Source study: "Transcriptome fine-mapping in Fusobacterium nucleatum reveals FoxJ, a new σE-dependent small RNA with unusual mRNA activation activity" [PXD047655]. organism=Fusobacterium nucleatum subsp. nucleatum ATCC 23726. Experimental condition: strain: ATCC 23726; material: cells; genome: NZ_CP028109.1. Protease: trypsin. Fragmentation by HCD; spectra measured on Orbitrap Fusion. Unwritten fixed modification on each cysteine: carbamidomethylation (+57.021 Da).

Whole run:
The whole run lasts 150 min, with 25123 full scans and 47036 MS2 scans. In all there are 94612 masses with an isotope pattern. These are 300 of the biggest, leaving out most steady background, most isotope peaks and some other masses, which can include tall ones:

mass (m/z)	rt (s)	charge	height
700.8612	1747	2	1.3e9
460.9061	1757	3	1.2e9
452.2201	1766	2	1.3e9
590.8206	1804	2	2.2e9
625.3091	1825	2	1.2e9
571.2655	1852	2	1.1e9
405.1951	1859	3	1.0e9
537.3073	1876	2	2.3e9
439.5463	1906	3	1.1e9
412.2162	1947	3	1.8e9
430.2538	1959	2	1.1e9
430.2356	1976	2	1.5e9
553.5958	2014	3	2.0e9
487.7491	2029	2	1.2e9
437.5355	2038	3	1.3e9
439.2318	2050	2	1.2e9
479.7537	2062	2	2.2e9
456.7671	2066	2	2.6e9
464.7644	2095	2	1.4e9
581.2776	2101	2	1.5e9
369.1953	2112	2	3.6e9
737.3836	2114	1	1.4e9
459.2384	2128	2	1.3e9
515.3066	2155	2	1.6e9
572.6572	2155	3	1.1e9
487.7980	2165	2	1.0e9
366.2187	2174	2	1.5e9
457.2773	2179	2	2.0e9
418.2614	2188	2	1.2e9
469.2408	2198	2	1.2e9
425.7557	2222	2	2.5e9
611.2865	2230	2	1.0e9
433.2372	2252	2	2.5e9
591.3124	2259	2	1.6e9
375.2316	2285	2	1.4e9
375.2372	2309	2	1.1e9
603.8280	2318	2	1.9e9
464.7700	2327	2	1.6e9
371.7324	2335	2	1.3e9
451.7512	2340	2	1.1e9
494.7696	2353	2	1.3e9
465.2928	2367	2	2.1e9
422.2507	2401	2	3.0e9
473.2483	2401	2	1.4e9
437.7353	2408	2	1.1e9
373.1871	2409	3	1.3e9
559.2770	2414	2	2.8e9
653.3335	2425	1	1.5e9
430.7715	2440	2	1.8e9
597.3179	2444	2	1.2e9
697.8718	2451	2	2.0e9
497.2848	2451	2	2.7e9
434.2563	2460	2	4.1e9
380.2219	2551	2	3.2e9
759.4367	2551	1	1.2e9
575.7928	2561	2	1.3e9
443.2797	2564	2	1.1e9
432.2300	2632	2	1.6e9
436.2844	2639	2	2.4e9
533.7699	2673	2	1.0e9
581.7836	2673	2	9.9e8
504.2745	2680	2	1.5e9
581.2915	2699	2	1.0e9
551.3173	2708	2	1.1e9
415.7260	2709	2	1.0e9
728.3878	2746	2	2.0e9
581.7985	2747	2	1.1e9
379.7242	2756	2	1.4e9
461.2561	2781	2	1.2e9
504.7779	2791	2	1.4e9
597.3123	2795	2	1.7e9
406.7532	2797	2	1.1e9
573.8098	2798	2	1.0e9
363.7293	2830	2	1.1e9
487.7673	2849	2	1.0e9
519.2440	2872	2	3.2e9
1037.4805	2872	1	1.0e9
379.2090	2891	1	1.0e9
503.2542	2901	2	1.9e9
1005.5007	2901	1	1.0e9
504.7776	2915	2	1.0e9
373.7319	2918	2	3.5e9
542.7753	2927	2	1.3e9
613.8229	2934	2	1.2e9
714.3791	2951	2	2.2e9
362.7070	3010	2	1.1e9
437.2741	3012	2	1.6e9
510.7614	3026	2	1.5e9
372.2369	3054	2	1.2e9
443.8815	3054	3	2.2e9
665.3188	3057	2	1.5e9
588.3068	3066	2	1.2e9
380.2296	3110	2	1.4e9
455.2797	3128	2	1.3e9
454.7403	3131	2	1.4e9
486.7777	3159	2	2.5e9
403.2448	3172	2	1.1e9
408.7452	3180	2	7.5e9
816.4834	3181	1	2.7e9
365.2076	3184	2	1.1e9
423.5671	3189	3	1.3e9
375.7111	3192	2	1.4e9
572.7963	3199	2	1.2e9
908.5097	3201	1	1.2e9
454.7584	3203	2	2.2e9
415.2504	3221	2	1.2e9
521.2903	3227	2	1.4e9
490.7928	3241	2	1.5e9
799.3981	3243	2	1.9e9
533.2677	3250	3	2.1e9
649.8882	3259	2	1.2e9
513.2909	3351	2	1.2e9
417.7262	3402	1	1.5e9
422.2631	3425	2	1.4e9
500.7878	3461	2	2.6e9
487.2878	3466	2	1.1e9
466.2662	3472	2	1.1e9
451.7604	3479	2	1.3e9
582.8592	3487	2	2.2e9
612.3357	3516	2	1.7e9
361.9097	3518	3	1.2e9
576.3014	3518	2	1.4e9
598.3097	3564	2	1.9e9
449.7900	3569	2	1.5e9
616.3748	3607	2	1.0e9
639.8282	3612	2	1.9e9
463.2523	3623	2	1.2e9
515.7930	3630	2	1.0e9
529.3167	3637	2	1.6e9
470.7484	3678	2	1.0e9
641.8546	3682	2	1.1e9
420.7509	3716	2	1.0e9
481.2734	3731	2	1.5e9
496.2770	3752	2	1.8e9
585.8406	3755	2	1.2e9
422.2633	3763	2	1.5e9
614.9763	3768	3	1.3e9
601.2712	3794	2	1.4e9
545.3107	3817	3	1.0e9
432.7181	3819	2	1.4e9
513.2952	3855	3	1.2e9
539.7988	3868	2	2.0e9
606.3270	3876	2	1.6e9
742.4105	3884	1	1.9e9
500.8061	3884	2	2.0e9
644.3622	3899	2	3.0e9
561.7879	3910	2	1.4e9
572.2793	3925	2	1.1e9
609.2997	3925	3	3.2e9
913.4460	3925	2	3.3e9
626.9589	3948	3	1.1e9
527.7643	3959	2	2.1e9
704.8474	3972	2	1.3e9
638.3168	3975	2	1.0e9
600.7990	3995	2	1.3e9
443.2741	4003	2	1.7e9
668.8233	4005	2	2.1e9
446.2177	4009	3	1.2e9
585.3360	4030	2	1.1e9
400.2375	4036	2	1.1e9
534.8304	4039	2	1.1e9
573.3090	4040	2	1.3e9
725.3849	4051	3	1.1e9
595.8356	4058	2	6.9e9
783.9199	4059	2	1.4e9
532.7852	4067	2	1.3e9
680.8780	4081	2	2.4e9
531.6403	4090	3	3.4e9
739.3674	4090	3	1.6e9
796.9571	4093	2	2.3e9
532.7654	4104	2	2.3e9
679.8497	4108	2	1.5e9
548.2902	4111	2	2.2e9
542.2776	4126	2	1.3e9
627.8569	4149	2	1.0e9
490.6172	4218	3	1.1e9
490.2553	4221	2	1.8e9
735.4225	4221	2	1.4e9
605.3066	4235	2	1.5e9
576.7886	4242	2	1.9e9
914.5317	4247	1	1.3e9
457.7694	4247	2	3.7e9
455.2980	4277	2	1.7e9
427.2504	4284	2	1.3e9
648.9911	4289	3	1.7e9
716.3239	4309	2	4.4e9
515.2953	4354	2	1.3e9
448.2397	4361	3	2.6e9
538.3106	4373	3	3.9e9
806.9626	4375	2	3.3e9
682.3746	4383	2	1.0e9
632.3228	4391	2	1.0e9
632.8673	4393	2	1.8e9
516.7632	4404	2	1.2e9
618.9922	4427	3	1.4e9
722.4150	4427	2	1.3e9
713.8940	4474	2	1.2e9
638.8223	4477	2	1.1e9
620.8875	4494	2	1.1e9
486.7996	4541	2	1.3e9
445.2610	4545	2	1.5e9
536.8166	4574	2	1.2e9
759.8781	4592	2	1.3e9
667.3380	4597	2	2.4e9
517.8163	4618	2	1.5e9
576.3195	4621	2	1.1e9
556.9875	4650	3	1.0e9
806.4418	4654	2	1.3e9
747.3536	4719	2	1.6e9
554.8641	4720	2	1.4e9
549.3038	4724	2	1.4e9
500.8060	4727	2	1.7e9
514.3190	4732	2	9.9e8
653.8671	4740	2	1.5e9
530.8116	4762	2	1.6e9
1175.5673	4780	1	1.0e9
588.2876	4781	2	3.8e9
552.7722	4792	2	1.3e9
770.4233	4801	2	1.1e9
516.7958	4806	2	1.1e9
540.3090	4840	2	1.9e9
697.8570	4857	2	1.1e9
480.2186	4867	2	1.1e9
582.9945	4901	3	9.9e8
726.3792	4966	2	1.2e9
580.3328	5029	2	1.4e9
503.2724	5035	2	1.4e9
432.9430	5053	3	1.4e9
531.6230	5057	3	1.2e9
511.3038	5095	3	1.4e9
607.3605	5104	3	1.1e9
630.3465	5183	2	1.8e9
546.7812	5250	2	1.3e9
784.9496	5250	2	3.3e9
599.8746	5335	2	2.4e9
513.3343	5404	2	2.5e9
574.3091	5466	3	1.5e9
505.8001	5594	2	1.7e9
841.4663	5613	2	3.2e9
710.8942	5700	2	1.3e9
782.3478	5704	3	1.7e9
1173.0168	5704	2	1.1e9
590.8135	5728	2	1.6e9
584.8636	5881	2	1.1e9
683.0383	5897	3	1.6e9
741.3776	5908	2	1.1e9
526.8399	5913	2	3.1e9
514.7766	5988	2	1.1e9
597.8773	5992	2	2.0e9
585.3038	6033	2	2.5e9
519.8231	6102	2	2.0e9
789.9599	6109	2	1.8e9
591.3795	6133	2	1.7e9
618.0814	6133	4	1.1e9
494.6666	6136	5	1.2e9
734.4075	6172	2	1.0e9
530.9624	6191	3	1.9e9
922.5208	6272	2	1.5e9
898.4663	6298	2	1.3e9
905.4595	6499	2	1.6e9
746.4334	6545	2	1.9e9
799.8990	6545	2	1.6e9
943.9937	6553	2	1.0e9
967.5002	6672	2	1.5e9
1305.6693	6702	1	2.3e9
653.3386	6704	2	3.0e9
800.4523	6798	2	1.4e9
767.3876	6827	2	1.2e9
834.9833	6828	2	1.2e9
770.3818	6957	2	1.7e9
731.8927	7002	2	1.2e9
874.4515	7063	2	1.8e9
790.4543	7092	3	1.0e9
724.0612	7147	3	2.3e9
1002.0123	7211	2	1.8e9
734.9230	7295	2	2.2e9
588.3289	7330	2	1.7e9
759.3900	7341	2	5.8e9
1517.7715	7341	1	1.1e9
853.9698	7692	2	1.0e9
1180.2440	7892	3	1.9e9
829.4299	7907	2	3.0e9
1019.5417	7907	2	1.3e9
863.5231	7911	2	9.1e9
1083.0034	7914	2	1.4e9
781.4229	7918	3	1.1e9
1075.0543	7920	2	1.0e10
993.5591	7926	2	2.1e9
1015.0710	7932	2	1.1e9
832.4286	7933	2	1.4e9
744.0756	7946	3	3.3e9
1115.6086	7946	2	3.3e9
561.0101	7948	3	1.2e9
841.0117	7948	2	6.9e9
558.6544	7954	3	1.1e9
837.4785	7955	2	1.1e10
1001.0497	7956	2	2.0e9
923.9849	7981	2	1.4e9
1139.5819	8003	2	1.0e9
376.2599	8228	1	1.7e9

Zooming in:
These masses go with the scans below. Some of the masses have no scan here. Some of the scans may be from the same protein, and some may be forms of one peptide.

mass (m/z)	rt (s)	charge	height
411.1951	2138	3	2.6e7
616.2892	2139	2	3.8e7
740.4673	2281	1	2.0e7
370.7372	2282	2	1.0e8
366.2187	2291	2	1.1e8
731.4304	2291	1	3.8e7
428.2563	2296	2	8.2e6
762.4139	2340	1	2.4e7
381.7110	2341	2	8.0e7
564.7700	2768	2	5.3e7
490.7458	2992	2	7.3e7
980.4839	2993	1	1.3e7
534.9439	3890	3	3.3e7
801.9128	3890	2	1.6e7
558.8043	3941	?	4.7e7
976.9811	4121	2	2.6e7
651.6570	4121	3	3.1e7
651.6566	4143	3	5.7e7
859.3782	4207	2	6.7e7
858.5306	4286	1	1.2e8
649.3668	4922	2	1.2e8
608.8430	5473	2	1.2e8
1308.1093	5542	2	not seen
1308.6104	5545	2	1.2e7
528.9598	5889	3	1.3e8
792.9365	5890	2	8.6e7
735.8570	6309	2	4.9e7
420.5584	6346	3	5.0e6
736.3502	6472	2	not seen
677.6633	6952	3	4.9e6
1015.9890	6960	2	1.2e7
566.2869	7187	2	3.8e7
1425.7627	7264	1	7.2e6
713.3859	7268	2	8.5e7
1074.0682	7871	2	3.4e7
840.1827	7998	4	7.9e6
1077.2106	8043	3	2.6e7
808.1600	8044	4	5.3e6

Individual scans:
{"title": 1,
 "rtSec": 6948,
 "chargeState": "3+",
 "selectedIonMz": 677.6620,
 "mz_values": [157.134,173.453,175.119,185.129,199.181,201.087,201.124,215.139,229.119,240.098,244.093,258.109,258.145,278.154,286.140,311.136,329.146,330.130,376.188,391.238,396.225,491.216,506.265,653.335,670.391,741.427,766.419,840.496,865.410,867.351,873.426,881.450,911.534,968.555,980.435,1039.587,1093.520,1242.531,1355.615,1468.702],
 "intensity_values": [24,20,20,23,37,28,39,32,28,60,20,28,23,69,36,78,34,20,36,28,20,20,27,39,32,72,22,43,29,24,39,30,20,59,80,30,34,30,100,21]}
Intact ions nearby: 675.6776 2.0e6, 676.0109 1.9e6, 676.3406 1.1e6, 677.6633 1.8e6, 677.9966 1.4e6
Call: DGIIDRTSYEDLFDIMK
Probability correct: 0.90
Source protein: Nicotinate phosphoribosyltransferase (pncB, D5RBZ8)
Peak labels:
278.154  y2
653.335  y5
873.426  y14 2+
286.140  b3
376.188  int(DLF)
881.450  y7
391.238  y3
506.265  y4
258.145  a3
766.419  y6
491.216  int(DLFD)

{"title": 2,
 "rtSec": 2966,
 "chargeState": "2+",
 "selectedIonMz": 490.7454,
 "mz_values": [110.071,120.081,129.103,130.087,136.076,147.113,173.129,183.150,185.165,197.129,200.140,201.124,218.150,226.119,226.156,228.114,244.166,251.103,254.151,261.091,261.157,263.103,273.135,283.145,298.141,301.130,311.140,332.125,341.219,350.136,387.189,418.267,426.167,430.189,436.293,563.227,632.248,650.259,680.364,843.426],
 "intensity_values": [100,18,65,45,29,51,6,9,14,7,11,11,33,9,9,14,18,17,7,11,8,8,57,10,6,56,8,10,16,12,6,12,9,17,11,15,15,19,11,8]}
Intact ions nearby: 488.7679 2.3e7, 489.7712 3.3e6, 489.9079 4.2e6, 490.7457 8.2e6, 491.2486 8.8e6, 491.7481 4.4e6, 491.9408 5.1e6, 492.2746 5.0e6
Call: HYFDSLAK
Probability correct: 0.99
Source protein: Nicotinate phosphoribosyltransferase (pncB, D5RBZ8)
Peak labels:
110.071  immonium H
129.103  y1-H2O
273.135  a2
301.130  b2
147.113  y1
130.087  y1-NH3
218.150  y2
136.076  immonium Y
650.259  b5
120.081  immonium F
430.189  b3-H2O
563.227  b4
632.248  b5-H2O
350.136  int(FDS)
418.267  y4
680.364  y6
200.140  y2-H2O
201.124  y2-NH3
283.145  int(YF-CO)
332.125  int(FDS-H2O)
426.167  int(YFD)
311.140  int(YF)
843.426  y7
263.103  int(FD)
387.189  int(DSLA)

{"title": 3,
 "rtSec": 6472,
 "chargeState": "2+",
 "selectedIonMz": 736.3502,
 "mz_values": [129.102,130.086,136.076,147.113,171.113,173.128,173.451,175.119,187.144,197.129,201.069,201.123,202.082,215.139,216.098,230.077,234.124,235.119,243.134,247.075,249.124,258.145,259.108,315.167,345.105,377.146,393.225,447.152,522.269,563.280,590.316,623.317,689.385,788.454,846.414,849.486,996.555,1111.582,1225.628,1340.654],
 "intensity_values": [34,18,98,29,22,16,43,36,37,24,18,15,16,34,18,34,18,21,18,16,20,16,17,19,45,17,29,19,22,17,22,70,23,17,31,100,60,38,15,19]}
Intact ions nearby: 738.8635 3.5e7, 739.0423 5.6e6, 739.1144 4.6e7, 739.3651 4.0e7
Call: MN[Deamidated]NDFILTEFAR
Probability correct: 0.99
Source protein: Nicotinate phosphoribosyltransferase (pncB, D5RBZ8)
Peak labels:
849.486  y7
623.317  y5
996.555  y8
345.105  int(N[Deamidated]ND)
1111.582  y9
175.119  y1
393.225  y3
522.269  y4
1340.654  y11
377.146  int(NDF)
247.075  b2
1225.628  y10

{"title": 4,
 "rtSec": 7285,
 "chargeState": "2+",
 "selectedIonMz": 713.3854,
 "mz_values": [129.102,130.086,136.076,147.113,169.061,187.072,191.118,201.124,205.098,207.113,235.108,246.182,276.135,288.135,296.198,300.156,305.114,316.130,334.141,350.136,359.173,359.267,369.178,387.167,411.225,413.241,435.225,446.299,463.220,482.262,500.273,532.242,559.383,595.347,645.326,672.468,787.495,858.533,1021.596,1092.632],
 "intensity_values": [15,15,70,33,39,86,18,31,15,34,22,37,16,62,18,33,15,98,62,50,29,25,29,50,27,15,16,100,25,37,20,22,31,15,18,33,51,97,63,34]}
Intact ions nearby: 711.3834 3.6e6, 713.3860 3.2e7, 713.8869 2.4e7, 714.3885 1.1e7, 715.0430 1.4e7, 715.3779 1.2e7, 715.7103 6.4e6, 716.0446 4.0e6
Call: EGFAYADLISLVK
Probability correct: 0.99
Source protein: Nicotinate phosphoribosyltransferase (pncB, D5RBZ8)
Peak labels:
446.299  y4
316.130  b3-H2O
858.533  y8
187.072  b2
136.076  immonium Y
1021.596  y9
334.141  b3
787.495  y7
350.136  int(YAD)
387.167  b4-H2O
169.061  b2-H2O
246.182  y2
207.113  int(AY-CO)
1092.632  y10
672.468  y6
147.113  y1
300.156  int(ADL)
201.124  int(IS)
559.383  y5
359.267  y3
463.220  int(YADL)
235.108  int(AY)
276.135  int(GFA)
129.102  y1-H2O
205.098  int(GF)
130.086  y1-NH3
413.241  int(ADLI)

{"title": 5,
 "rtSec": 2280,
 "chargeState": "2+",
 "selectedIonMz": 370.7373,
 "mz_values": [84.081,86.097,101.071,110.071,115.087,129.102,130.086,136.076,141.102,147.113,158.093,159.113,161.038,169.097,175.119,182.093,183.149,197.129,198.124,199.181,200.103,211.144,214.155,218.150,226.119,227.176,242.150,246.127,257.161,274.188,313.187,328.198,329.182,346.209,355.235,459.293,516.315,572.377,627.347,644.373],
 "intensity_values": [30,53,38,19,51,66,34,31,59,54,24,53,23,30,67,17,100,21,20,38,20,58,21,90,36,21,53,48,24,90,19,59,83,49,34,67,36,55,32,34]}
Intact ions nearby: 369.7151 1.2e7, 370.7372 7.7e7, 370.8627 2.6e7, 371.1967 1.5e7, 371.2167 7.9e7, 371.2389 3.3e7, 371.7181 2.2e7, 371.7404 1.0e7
Call: APLIQAK
Probability correct: 0.99
Source protein: Nicotinate phosphoribosyltransferase (pncB, D5RBZ8)
Peak labels:
218.150  y2
329.182  y3-NH3
459.293  y4
129.102  y1-H2O
141.102  a2
328.198  y3-H2O
572.377  y5
147.113  y1
86.097  immonium L/I
346.209  y3
101.071  immonium Q
355.235  int(LIQ)
130.086  y1-NH3
84.081  immonium K-NH3
169.097  b2
313.187  int(IQA)

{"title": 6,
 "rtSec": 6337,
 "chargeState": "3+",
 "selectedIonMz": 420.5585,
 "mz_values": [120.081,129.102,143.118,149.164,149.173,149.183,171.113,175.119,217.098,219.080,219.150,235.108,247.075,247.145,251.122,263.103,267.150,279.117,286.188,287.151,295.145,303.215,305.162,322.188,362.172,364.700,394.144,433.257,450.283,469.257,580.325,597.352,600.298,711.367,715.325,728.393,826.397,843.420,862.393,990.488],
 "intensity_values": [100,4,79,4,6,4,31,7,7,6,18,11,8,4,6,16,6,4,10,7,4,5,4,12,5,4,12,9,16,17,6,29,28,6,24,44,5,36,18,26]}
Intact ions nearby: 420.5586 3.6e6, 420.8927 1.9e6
Call: VAVFDMFFRK
Probability correct: 0.99
Source protein: Nicotinate phosphoribosyltransferase (pncB, D5RBZ8)
Peak labels:
120.081  immonium F
143.118  a2
728.393  y5
843.420  y6
171.113  b2
597.352  y4
990.488  y7
219.150  int(VF-CO)
450.283  y3
263.103  int(FD)
394.144  int(FDM)
235.108  int(FD-CO)
286.188  y2-NH3
433.257  y3-NH3
247.075  int(DM)
711.367  y5-NH3
267.150  int(FF-CO)
251.122  int(MF-CO)
580.325  y4-NH3
219.080  int(DM-CO)
362.172  int(VFD)
303.215  y2
826.397  y6-NH3
279.117  int(MF)
247.145  int(VF)
364.700  y5 2+
129.102  y1-H2O
295.145  int(FF)

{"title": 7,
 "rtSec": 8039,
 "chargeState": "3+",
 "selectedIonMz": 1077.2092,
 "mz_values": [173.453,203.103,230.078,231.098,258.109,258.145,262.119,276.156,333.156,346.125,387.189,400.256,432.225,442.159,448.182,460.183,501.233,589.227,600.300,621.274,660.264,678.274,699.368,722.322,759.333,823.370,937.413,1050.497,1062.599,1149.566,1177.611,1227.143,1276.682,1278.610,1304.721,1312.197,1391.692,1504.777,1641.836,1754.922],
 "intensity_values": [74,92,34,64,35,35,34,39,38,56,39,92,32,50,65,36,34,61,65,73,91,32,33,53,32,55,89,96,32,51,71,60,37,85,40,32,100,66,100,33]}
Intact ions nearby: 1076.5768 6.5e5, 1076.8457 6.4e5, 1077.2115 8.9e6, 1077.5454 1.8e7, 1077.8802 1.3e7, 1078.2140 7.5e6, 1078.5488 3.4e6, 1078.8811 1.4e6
Call: TEDGGFAVVSGVQEVIHLIEVLNTTSEEEK
Probability correct: 0.99
Source protein: Nicotinate phosphoribosyltransferase (pncB, D5RBZ8)
Peak labels:
1641.836  y14
1391.692  y12
1050.497  y9
203.103  y3 2+
660.264  b7-H2O
937.413  y8
1278.610  y11
621.274  y5
1177.611  y21 2+
1504.777  y13
231.098  b2
589.227  b6-H2O
1227.143  y22 2+
346.125  b3
823.370  y7
722.322  y6
1149.566  y10
442.159  b5-H2O
276.156  y2
387.189  y3-H2O
333.156  int(GGFA)
1276.682  y23 2+
258.109  int(QE)
258.145  y2-H2O
262.119  int(GGF)
230.078  int(DGG)
1754.922  y15
1312.197  y24 2+
678.274  b7
759.333  b8-H2O

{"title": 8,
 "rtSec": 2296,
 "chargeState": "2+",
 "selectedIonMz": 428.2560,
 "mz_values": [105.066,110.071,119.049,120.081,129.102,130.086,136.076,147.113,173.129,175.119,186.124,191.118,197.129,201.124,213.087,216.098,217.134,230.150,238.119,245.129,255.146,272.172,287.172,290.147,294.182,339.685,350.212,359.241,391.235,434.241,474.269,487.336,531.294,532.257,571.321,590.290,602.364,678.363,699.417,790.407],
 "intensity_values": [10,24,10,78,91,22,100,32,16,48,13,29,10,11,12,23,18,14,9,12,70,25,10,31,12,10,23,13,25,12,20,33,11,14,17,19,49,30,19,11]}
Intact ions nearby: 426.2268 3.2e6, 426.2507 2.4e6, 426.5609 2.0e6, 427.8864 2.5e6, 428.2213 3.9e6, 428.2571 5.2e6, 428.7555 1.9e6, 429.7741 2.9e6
Call: KGTFFKK
Probability correct: 0.40
Alternative assignments: something unlisted, probability 0.60
Source protein: TrbI/VirB10 family protein (EII28_01790, A0A3P1VYX7), if the peptide is right
Peak labels:
129.102  y1-H2O
120.081  immonium F
147.113  y1
130.086  y1-NH3
186.124  b2
434.241  b4
287.172  b3

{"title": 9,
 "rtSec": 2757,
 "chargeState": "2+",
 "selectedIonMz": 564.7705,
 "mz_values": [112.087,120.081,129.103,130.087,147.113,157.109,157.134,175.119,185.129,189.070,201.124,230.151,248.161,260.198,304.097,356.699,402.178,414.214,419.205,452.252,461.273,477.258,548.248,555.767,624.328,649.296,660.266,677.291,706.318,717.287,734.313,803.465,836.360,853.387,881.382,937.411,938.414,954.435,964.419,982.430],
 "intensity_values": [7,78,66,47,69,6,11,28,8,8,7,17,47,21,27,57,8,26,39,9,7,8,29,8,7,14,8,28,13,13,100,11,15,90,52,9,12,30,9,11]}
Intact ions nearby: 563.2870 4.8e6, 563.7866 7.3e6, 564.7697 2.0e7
Call: RFDEEGFTK
Probability correct: 0.99
Source protein: Nicotinate phosphoribosyltransferase (pncB, D5RBZ8)
Peak labels:
734.313  b6
853.387  a7
120.081  immonium F
147.113  y1
129.103  y1-H2O
881.382  b7
248.161  y2
130.087  y1-NH3
419.205  b3
954.435  a8
548.248  b4
677.291  b5
230.151  y2-H2O
649.296  a5
706.318  a6
717.287  b6-NH3
982.430  b8
964.419  b8-H2O
452.252  y4
402.178  b3-NH3
660.266  b5-NH3
555.767  precursor-H2O 2+
112.087  immonium R-NH3

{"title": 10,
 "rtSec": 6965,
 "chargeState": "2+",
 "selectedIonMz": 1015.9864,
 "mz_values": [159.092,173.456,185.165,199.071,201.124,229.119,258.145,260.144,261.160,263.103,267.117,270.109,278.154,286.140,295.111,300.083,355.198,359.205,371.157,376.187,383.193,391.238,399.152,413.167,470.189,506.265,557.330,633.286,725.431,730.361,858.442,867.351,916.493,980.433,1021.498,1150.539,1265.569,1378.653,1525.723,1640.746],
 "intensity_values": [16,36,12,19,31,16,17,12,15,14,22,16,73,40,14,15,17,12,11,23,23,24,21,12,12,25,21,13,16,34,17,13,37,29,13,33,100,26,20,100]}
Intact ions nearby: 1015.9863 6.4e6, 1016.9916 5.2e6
The same neutral mass as scan 1, in a different charge state and at about the same time. Recurring here: that scan's b3, y2, y3 and y4.
Call: DGIIDRTSYEDLFDIMK
Probability correct: 0.90
Source protein: Nicotinate phosphoribosyltransferase (pncB, D5RBZ8)
Peak labels:
1640.746  b14
1265.569  b11
278.154  y2
286.140  b3
1150.539  b10
201.124  int(ID-CO)
1378.653  b12
506.265  y4
391.238  y3
376.187  int(DLF)
1525.723  b13
258.145  a3
858.442  b8
229.119  int(ID)
261.160  int(LF)
263.103  int(FD)
633.286  b11 2+
1021.498  b9
260.144  y2-H2O

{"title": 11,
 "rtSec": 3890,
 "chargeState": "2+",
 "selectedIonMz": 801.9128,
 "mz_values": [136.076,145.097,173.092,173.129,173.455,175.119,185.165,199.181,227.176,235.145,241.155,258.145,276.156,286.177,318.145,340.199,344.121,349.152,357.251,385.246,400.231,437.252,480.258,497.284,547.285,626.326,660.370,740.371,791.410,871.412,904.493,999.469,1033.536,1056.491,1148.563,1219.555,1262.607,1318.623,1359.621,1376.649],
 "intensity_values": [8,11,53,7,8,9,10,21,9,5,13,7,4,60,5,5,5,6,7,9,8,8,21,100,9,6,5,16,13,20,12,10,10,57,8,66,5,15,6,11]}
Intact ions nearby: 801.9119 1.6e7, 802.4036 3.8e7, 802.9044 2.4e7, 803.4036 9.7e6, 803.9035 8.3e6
Call: LLNNDELMIRDEK
Probability correct: 0.99
Source protein: Nicotinate phosphoribosyltransferase (pncB, D5RBZ8)
Peak labels:
199.181  a2
791.410  y6
904.493  y7
1376.649  y11
1033.536  y8
227.176  b2
547.285  y4
437.252  b4-H2O
1148.563  y9
258.145  y2-H2O
1359.621  y11-NH3
660.370  y5
1262.607  y10
276.156  y2
Further peaks fit a co-eluting peptide: TALVYGQMNEPPGAR [z=2] - b2 173.092, y1 175.119, b3 286.177, b4 385.246, y4 400.231, y5 497.284, y6 626.326, y7 740.371, y8 871.412, y9 999.469, y10 1056.491, y11 1219.555, y12 1318.623

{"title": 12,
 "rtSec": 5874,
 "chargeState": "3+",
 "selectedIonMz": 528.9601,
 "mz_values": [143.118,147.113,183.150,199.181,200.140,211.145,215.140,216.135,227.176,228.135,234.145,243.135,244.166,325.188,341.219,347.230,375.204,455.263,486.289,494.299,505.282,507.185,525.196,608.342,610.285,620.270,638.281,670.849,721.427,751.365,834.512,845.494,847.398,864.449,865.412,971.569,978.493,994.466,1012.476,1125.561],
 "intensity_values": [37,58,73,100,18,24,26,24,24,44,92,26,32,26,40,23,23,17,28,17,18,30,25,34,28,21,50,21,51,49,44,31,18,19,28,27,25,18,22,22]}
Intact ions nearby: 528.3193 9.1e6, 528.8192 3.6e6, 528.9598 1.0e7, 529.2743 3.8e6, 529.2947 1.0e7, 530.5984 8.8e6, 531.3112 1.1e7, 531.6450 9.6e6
Call: ILEEEHLINFLSK
Probability correct: 0.99
Source protein: Nicotinate phosphoribosyltransferase (pncB, D5RBZ8)
Peak labels:
199.181  a2
234.145  y2
147.113  y1
721.427  y6
751.365  b6
228.135  int(IN)
834.512  y7
341.219  int(LIN)
608.342  y5
486.289  y8 2+
971.569  y8
243.135  int(LE)
215.140  int(LE-CO)
525.196  int(EEEH)
227.176  b2
216.135  y2-H2O
347.230  y3
375.204  int(INF)
670.849  y11-H2O 2+
864.449  b7
200.140  int(IN-CO)
494.299  y4

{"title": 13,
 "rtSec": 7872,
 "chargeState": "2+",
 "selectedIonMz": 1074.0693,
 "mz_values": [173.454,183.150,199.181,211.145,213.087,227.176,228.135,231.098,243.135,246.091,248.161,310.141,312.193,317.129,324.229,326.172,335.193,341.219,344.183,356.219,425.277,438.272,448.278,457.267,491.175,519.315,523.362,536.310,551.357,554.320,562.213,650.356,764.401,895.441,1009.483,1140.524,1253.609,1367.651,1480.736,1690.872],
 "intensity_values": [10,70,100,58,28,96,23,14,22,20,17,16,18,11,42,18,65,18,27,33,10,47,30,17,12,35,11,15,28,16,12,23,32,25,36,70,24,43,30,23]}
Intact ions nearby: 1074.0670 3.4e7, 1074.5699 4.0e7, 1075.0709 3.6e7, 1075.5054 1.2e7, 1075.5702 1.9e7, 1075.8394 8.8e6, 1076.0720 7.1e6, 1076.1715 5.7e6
Call: ILETPILNIMNMNMAISTK
Probability correct: 0.99
Source protein: Nicotinate phosphoribosyltransferase (pncB, D5RBZ8)
Peak labels:
199.181  a2
227.176  b2
183.150  int(PI-CO)
1140.524  y10
335.193  y3
211.145  int(PI)
438.272  int(PILN)
1367.651  y12
324.229  int(PIL)
1009.483  y9
519.315  y5
356.219  b3
764.401  y7
1480.736  y13
448.278  y4
213.087  int(ET-H2O)
551.357  int(PILNI)
344.183  int(LET)
895.441  y8
1253.609  y11
1690.872  y15
650.356  y6
228.135  int(LN)
243.135  int(LE)
246.091  int(MN)
312.193  int(TPI)
326.172  int(LET-H2O)
341.219  int(ILN)
457.267  b4
248.161  y2
554.320  b5
536.310  b5-H2O
231.098  int(ET)
491.175  int(MNMN)
317.129  int(NMA)
425.277  int(TPIL)

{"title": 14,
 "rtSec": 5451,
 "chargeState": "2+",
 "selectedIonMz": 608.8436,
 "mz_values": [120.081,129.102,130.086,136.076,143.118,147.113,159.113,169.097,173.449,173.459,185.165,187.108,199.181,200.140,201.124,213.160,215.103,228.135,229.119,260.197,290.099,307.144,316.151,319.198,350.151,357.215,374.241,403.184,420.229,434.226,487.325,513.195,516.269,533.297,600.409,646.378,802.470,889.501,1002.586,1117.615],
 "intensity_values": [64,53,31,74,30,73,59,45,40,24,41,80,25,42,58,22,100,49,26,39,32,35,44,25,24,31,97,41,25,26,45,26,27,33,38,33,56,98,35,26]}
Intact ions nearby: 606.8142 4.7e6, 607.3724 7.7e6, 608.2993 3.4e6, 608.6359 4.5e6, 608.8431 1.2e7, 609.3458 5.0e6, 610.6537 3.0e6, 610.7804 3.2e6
Call: VDLSSDLINLK
Probability correct: 0.99
Source protein: Nicotinate phosphoribosyltransferase (pncB, D5RBZ8)
Peak labels:
215.103  b2
889.501  y8
374.241  y3
187.108  a2
147.113  y1
201.124  int(LS)
802.470  y7
129.102  y1-H2O
228.135  int(IN)
487.325  y4
316.151  int(DLS)
200.140  int(IN-CO)
403.184  int(DLSS)
260.197  y2
600.409  y5
1002.586  y9
290.099  int(SSD)
357.215  y3-NH3
130.086  y1-NH3
1117.615  y10
229.119  int(DL)

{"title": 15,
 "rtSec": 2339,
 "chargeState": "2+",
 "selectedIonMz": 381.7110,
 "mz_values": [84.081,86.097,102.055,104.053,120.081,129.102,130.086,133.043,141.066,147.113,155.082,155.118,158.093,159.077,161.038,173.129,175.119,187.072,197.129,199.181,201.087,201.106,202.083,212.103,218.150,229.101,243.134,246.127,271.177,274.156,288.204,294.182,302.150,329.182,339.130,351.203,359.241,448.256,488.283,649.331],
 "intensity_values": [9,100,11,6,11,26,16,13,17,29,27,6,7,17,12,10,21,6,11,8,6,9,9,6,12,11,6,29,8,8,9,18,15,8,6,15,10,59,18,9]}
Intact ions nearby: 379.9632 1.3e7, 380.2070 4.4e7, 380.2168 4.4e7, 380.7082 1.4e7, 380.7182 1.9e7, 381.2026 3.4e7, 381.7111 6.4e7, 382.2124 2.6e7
Call: ISNPGFK
Probability correct: 0.99
Source protein: Nicotinate phosphoribosyltransferase (pncB, D5RBZ8)
Peak labels:
86.097  immonium L/I
448.256  y4
147.113  y1
155.082  int(PG)
129.102  y1-H2O
294.182  y2
130.086  y1-NH3
351.203  y3
302.150  int(PGF)
120.081  immonium F
173.129  a2
84.081  immonium K-NH3
649.331  y6
202.083  int(SN)
212.103  int(NP)

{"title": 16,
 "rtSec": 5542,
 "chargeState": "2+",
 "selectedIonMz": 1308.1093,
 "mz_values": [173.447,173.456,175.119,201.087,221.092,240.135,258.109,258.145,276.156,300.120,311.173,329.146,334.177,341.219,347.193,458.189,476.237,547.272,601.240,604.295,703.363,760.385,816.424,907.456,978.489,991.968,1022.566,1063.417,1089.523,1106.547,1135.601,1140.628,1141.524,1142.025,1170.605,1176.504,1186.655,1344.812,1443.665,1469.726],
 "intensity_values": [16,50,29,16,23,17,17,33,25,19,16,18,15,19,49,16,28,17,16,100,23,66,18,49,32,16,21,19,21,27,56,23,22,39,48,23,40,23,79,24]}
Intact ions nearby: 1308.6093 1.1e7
Call: YGIPSN[Deamidated]GTMSHSYIQAFGVGAEAEK
Probability correct: 0.95
Source protein: Nicotinate phosphoribosyltransferase (pncB, D5RBZ8)
Peak labels:
604.295  y6
760.385  y8
347.193  y3
907.456  y9
1142.025  y22 2+ isotope
258.145  y2-H2O
978.489  y10
476.237  y4
1106.547  y11
276.156  y2
1469.726  y14
221.092  b2
703.363  y7
1141.524  y22 2+
1089.523  y11-NH3
300.120  int(PSN[Deamidated])
329.146  int(GAEA)
258.109  int(GAE)
547.272  y5
201.087  int(AE)
991.968  y19 2+
458.189  int(PSN[Deamidated]GT)
334.177  b3

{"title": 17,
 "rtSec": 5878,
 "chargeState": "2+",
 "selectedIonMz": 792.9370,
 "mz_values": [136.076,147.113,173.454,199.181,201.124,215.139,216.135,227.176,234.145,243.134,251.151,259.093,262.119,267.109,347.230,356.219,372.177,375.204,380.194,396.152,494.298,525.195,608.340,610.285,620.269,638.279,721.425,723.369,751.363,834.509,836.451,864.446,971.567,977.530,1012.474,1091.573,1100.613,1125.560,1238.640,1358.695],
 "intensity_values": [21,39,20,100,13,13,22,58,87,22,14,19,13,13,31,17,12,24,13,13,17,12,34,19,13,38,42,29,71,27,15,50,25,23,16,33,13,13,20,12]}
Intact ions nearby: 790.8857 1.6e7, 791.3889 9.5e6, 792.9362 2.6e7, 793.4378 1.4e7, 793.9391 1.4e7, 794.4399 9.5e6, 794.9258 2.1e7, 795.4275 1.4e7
Same neutral mass as scan 12, in a different charge state and at about the same time. The peaks in common include that scan's y1, y2, y3, y4, y5, y6, y7 and y8.
Call: ILEEEHLINFLSK
Probability correct: 0.99
Source protein: Nicotinate phosphoribosyltransferase (pncB, D5RBZ8)
Peak labels:
199.181  a2
234.145  y2
751.363  b6
227.176  b2
864.446  b7
721.425  y6
147.113  y1
608.340  y5
1091.573  b9
347.230  y3
723.369  a6
834.509  y7
971.567  y8
375.204  int(INF)
977.530  b8
243.134  int(LE)
216.135  y2-H2O
1238.640  b10
259.093  int(EE)
494.298  y4
356.219  b3
836.451  a7
251.151  int(HL)
380.194  int(EHL)
201.124  int(LS)
396.152  int(EEH)
262.119  int(NF)
215.139  int(LE-CO)
267.109  int(EH)
1100.613  y9
1358.695  y11
525.195  int(EEEH)
372.177  int(LEE)

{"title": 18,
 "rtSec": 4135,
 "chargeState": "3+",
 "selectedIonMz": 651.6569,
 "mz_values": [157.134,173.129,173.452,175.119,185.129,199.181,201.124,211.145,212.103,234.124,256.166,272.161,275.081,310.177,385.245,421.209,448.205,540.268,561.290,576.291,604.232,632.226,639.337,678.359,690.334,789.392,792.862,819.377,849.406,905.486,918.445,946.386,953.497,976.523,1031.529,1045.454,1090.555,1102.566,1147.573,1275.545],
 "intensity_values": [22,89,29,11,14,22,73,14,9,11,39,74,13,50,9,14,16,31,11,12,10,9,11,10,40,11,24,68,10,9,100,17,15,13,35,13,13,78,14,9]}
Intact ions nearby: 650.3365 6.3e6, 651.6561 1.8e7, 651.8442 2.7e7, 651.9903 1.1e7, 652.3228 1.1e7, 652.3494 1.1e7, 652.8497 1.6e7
Call: AAIIGGCYGHSNLVTEYK
Probability correct: 0.90
Source protein: Nicotinate phosphoribosyltransferase (pncB, D5RBZ8)
Peak labels:
310.177  y2
256.166  b3
540.268  y4
792.862  y14 2+
953.497  y8
1147.573  y10
421.209  y3-H2O
1090.555  y9
275.081  int(GGC)
639.337  y5
849.406  y15 2+
Further peaks fit a co-eluting peptide: TVAIVENGSWAR [z=2] - y1 175.119, b2 201.124, b3 272.161, b4 385.245, y5 576.291, y6 690.334, y7 819.377, y8 918.445, y9 1031.529, y10 1102.566

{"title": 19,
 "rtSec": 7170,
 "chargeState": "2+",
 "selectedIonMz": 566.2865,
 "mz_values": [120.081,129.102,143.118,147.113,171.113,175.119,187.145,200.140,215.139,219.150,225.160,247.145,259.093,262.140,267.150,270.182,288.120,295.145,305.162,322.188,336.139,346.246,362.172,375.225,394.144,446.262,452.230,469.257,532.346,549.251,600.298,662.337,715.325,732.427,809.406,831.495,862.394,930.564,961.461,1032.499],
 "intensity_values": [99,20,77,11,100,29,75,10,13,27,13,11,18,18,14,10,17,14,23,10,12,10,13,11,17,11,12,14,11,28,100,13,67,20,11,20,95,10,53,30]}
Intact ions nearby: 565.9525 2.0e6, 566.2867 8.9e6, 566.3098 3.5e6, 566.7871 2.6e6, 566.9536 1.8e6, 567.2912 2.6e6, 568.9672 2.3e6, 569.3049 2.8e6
Relative to scan 6, the neutral mass is about 128.10 Da lighter. Recurring here: that scan's b2. Shifted by that mass: that scan's y2 to 175.119 (y1 here), y3 to 322.188 (y2 here), y4 to 469.257 (y3 here), y5 to 600.298 (y4 here), y6 to 715.325 (y5 here).
Call: VAVFDMFFR
Probability correct: 0.99
Source protein: Nicotinate phosphoribosyltransferase (pncB, D5RBZ8)
Peak labels:
171.113  b2
600.298  y4
120.081  immonium F
862.394  y6
143.118  a2
715.325  y5
961.461  y7
1032.499  y8
175.119  y1
219.150  int(VF-CO)
305.162  y2-NH3
394.144  int(FDM)
469.257  y3
295.145  int(FF)
267.150  int(FF-CO)
362.172  int(VFD)
452.230  y3-NH3
247.145  int(VF)
322.188  y2
270.182  b3
Further peaks fit a co-eluting peptide: MGFVNPAVAFSEALDK [z=3] - y1 147.113, y2 262.140, b3 336.139, y3 375.225, y4 446.262, b5 549.251, y6 662.337, y7 809.406

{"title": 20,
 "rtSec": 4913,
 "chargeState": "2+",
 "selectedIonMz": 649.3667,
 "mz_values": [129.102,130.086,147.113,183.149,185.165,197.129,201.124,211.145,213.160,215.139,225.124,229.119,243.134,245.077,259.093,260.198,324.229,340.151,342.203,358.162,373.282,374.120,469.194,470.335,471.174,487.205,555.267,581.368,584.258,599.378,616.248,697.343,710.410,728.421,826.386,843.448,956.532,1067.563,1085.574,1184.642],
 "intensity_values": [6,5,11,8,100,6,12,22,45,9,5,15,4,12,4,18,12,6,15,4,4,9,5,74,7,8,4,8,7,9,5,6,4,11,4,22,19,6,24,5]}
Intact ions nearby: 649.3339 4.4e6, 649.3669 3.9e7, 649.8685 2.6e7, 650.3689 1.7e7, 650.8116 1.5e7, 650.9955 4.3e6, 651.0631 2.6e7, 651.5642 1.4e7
Call: IVELDEEPLIK
Probability correct: 0.99
Source protein: Nicotinate phosphoribosyltransferase (pncB, D5RBZ8)
Peak labels:
185.165  a2
470.335  y4
213.160  b2
1085.574  y9
843.448  y7
211.145  int(PL)
956.532  y8
260.198  y2
229.119  int(VE)
342.203  b3
324.229  int(PLI)
245.077  int(DE)
201.124  int(VE-CO)
147.113  y1
728.421  y6
374.120  int(DEE)
215.139  int(EL-CO)
599.378  y5
581.368  y5-H2O
183.149  int(PL-CO)
487.205  int(ELDE)
471.174  int(DEEP)
340.151  int(ELD-H2O)
129.102  y1-H2O
1067.563  y9-H2O
1184.642  y10
130.086  y1-NH3
225.124  int(EL-H2O)
358.162  int(ELD)
373.282  y3
243.134  int(EL)
259.093  int(EE)
710.410  y6-H2O

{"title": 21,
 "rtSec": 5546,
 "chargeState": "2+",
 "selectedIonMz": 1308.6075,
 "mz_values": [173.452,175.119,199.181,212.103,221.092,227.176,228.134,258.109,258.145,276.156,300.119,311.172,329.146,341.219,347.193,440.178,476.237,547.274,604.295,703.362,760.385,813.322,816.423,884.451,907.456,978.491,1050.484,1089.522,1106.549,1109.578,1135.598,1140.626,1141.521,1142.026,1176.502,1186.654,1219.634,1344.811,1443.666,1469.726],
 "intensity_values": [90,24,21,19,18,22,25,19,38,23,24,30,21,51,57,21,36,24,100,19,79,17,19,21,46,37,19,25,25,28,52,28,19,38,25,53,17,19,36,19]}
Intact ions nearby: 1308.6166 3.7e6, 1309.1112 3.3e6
Call: YGIPSN[Deamidated]GTMSHSYIQAFGVGAEAEK via the M+1 peak
Probability correct: 0.90
Source protein: Nicotinate phosphoribosyltransferase (pncB, D5RBZ8)
Peak labels:
604.295  y6
760.385  y8
347.193  y3
907.456  y9
258.145  y2-H2O
1142.026  y22 2+ isotope
978.491  y10
476.237  y4
1089.522  y11-NH3
1106.549  y11
228.134  int(VGA)
300.119  int(PSN[Deamidated])
547.274  y5
276.156  y2
329.146  int(GAEA)
258.109  int(GAE)
1469.726  y14
1141.521  y22 2+
703.362  y7
221.092  b2
1219.634  y12

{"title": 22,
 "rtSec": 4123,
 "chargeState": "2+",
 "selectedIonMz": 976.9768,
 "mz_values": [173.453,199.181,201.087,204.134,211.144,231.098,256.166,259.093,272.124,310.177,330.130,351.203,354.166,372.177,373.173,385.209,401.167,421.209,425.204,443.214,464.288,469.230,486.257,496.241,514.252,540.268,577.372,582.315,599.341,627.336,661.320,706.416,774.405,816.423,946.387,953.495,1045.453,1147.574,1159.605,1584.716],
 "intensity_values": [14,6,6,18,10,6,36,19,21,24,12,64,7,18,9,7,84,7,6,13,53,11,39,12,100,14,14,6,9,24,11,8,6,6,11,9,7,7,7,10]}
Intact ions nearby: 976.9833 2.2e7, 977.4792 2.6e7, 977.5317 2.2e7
The same neutral mass as scan 18, at another charge and at about the same time. The peaks in common include that scan's b3, y2, y4, y8 and y10.
Call: AAIIGGCYGHSNLVTEYK
Probability correct: 0.90
Source protein: Nicotinate phosphoribosyltransferase (pncB, D5RBZ8)
Peak labels:
256.166  b3
310.177  y2
540.268  y4
1584.716  y14
953.495  y8
1147.574  y10
421.209  y3-H2O

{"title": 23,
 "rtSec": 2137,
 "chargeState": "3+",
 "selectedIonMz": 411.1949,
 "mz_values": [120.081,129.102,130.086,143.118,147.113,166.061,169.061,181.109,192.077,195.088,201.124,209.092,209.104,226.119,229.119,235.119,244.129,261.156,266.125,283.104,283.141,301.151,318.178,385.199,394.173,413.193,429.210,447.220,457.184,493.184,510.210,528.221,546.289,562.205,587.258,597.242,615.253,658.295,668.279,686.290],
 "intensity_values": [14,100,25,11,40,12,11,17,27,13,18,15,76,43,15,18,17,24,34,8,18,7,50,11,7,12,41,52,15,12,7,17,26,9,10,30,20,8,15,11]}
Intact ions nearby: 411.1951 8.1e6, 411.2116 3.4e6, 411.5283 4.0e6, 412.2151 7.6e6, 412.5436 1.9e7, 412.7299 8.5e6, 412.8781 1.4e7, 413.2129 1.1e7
Call: AHGFDSAVEGNK
Probability correct: 0.99
Source protein: Nicotinate phosphoribosyltransferase (pncB, D5RBZ8)
Peak labels:
129.102  y1-H2O
209.104  b2
447.220  y4
318.178  y3
429.210  y4-H2O
147.113  y1
266.125  b3
597.242  b6-H2O
546.289  y5
130.086  y1-NH3
261.156  y2
615.253  b6
201.124  int(VE-CO)
244.129  y2-NH3
181.109  a2
528.221  b5
668.279  b7-H2O
229.119  int(VE)
457.184  int(HGFD)
120.081  immonium F
195.088  int(HG)
413.193  b4
686.290  b7
385.199  a4
587.258  a6
658.295  a7
301.151  y3-NH3
510.210  b5-H2O

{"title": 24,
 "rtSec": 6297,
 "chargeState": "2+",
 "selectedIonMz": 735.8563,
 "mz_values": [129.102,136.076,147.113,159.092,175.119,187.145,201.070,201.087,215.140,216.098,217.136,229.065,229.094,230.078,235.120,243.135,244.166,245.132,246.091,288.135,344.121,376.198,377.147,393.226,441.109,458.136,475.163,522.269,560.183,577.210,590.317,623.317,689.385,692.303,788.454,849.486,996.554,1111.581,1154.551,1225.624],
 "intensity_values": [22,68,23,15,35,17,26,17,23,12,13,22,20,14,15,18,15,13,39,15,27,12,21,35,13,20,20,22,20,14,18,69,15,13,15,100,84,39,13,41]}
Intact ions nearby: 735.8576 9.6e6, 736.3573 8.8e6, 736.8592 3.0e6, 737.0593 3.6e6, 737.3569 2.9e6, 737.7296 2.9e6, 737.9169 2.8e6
Against scan 3, the neutral mass is about 0.99 Da lighter. Recurring here: that scan's y1, y3, y4, y5, y7, y8, y9 and y10. Shifted by that mass: scan 3's b2 to 246.091.
Call: MNNDFILTEFAR
Probability correct: 0.99
Source protein: Nicotinate phosphoribosyltransferase (pncB, D5RBZ8)
Peak labels:
849.486  y7
996.554  y8
623.317  y5
1225.624  y10
246.091  b2
1111.581  y9
393.226  y3
175.119  y1
344.121  int(NND)
215.140  int(LT)
229.065  b2-NH3
522.269  y4
377.147  int(NDF)
229.094  int(NN)
458.136  b4-NH3
475.163  b4
187.145  int(LT-CO)
230.078  int(ND)
376.198  y3-NH3

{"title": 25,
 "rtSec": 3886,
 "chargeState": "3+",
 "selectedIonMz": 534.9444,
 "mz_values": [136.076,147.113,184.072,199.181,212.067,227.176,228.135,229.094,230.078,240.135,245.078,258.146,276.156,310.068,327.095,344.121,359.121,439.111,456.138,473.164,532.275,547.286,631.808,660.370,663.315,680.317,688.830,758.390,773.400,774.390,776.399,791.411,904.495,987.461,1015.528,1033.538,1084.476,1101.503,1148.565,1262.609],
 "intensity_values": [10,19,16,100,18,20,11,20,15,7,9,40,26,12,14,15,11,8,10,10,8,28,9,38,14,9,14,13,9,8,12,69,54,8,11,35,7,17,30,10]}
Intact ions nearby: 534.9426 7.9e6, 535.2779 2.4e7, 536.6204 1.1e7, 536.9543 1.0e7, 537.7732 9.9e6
Same neutral mass as scan 11, in a different charge state and at about the same time. The peaks in common include that scan's y2, y4, y5, y6, y7, y8, y9 and y10.
Call: LLNNDELMIRDEK
Probability correct: 0.99
Source protein: Nicotinate phosphoribosyltransferase (pncB, D5RBZ8)
Peak labels:
199.181  a2
791.411  y6
904.495  y7
258.146  y2-H2O
660.370  y5
1033.538  y8
1148.565  y9
547.286  y4
276.156  y2
227.176  b2
229.094  int(NN)
147.113  y1
230.078  int(ND)
344.121  int(NND)
688.830  y11 2+
228.135  int(LN)
1015.528  y8-H2O
359.121  int(NDE)
473.164  int(NNDE)
1262.609  y10
773.400  y6-H2O
680.317  y11-NH3 2+
631.808  y10 2+
245.078  int(DE)
774.390  y6-NH3

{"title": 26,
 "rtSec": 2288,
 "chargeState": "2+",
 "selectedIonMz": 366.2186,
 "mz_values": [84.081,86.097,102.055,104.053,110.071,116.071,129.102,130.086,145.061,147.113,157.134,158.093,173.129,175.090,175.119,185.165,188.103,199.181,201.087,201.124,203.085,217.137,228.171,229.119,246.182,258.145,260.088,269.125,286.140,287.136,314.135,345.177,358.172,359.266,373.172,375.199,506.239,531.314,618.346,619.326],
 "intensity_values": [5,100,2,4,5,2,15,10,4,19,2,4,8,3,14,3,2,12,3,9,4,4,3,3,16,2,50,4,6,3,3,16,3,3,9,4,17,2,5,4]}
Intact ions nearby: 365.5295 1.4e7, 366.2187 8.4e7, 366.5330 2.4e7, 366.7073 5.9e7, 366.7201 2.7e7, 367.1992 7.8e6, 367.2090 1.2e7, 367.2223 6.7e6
Call: LSGDIVK
Probability correct: 0.90
Peak labels:
86.097  immonium L/I
260.088  int(SGD)
147.113  y1
345.177  a4
246.182  y2
129.102  y1-H2O
130.086  y1-NH3
373.172  b4
201.124  b2
173.129  a2
286.140  int(GDI)
618.346  y6
84.081  immonium K-NH3
145.061  int(SG)
229.119  int(DI)
359.266  y3
228.171  y2-H2O
258.145  b3
531.314  y5

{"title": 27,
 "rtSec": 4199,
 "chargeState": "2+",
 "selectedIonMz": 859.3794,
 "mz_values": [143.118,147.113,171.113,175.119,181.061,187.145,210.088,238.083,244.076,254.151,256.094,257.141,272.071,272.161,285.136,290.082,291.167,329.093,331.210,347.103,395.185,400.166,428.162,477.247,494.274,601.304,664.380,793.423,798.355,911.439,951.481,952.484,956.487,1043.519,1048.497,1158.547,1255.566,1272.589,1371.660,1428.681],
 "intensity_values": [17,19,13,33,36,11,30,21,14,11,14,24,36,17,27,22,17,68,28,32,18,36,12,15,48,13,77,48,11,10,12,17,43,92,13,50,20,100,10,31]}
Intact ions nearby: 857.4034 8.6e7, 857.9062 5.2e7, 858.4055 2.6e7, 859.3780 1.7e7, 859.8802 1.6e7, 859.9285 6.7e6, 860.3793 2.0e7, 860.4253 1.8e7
Call: ECGVNDSYEGIYGVR
Probability correct: 0.99
Source protein: Nicotinate phosphoribosyltransferase (pncB, D5RBZ8)
Peak labels:
1272.589  y11
1043.519  y9
664.380  y6
329.093  b3-H2O
1158.547  y10
494.274  y4
793.423  y7
956.487  y8
272.071  b2-H2O
175.119  y1
347.103  b3
1428.681  y13
331.210  y3
290.082  b2
1255.566  y11-NH3
143.118  int(GI-CO)
477.247  y4-NH3
171.113  int(GI)
428.162  b4-H2O
1371.660  y12

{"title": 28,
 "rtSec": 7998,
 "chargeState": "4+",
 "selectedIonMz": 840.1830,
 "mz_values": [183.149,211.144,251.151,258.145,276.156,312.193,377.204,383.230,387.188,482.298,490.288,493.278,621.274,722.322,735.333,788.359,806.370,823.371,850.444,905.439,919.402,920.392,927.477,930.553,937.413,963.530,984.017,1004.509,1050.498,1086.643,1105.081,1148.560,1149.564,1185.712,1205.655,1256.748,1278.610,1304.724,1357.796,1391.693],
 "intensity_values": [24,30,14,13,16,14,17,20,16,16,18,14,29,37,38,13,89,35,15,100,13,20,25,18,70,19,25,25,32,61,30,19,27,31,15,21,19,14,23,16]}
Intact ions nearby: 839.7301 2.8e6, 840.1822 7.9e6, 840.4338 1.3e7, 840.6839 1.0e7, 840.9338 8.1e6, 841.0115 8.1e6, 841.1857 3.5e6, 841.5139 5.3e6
Compared with scan 7, the neutral mass is about 128.10 Da heavier. The peaks in common include scan 7's y5, y6, y7, y8, y9, y10, y11 and y12. Shifted by that mass: that scan's b7 to 806.370 (b8 here).
Call: KTEDGGFAVVSGVQEVIHLIEVLNTTSEEEK
Probability correct: 0.99
Source protein: Nicotinate phosphoribosyltransferase (pncB, D5RBZ8)
Peak labels:
905.439  b9
806.370  b8
937.413  y8
735.333  b7
722.322  y6
823.371  y7
1050.498  y9
1105.081  b21 2+
621.274  y5
1149.564  y10
984.017  b19 2+
927.477  b18 2+
1004.509  b10
920.392  y8-NH3
1278.610  y11
1148.560  b12
276.156  y2
387.188  y3-H2O
1391.693  y12
251.151  int(IH)
493.278  int(HLIE)
919.402  y8-H2O
258.145  y2-H2O
788.359  b8-H2O
Further peaks fit a co-eluting peptide: LPLTAVGVVDLIITEK [z=2] - b2 211.144, y3 377.204, y4 490.288, y8 930.553, y10 1086.643, y11 1185.712, y12 1256.748, y13 1357.796

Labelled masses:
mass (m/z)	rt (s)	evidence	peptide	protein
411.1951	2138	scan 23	AHGFDSAVEGNK	pncB
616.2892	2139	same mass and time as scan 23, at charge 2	AHGFDSAVEGNK	pncB
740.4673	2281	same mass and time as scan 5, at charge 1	APLIQAK	pncB
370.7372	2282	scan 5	APLIQAK	pncB
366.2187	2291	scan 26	LSGDIVK	-
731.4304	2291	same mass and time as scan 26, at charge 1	LSGDIVK	-
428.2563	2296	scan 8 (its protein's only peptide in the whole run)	KGTFFKK (only a guess)	TrbI/VirB10 family protein (A0A3P1VYX7), if the peptide is right (rests on one peptide)
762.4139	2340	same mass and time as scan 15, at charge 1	ISNPGFK	pncB
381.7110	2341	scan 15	ISNPGFK	pncB
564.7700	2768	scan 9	RFDEEGFTK	pncB
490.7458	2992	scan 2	HYFDSLAK	pncB
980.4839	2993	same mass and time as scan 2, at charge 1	HYFDSLAK	pncB
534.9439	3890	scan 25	LLNNDELMIRDEK	pncB
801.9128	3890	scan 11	LLNNDELMIRDEK	pncB
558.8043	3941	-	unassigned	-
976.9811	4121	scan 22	AAIIGGCYGHSNLVTEYK	pncB
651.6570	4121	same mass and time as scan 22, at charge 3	AAIIGGCYGHSNLVTEYK	pncB
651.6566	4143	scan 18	AAIIGGCYGHSNLVTEYK	pncB
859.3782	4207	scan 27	ECGVNDSYEGIYGVR	pncB
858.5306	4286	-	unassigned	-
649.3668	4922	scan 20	IVELDEEPLIK	pncB
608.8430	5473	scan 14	VDLSSDLINLK	pncB
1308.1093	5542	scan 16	YGIPSN[Deamidated]GTMSHSYIQAFGVGAEAEK	pncB
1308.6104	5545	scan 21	YGIPSN[Deamidated]GTMSHSYIQAFGVGAEAEK via the M+1 peak	pncB
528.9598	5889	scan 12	ILEEEHLINFLSK	pncB
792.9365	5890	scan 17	ILEEEHLINFLSK	pncB
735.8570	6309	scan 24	MNNDFILTEFAR	pncB
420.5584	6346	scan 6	VAVFDMFFRK	pncB
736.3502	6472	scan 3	MN[Deamidated]NDFILTEFAR	pncB
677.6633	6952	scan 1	DGIIDRTSYEDLFDIMK	pncB
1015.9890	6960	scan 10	DGIIDRTSYEDLFDIMK	pncB
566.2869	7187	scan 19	VAVFDMFFR	pncB
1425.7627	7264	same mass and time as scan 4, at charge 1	EGFAYADLISLVK	pncB
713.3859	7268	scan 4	EGFAYADLISLVK	pncB
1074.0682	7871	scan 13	ILETPILNIMNMNMAISTK	pncB
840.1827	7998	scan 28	KTEDGGFAVVSGVQEVIHLIEVLNTTSEEEK	pncB
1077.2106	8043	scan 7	TEDGGFAVVSGVQEVIHLIEVLNTTSEEEK	pncB
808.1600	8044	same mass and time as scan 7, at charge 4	TEDGGFAVVSGVQEVIHLIEVLNTTSEEEK	pncB

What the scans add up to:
- Scans 1, 2, 3, 4, 5, 6, 7, 9, 10, 11, 12, 13, 14, 15, 16, 17, 18, 19, 20, 21, 22, 23, 24, 25, 27 and 28: 20 peptides of Nicotinate phosphoribosyltransferase (pncB, D5RBZ8). These scans cover residues 1-12, 36-75, 82-94, 121-146, 167-221, 262-276, 292-300, 348-358, 366-372, 381-393, 401-413, 438-454, 458-465 and 481-491 of its 501 residues.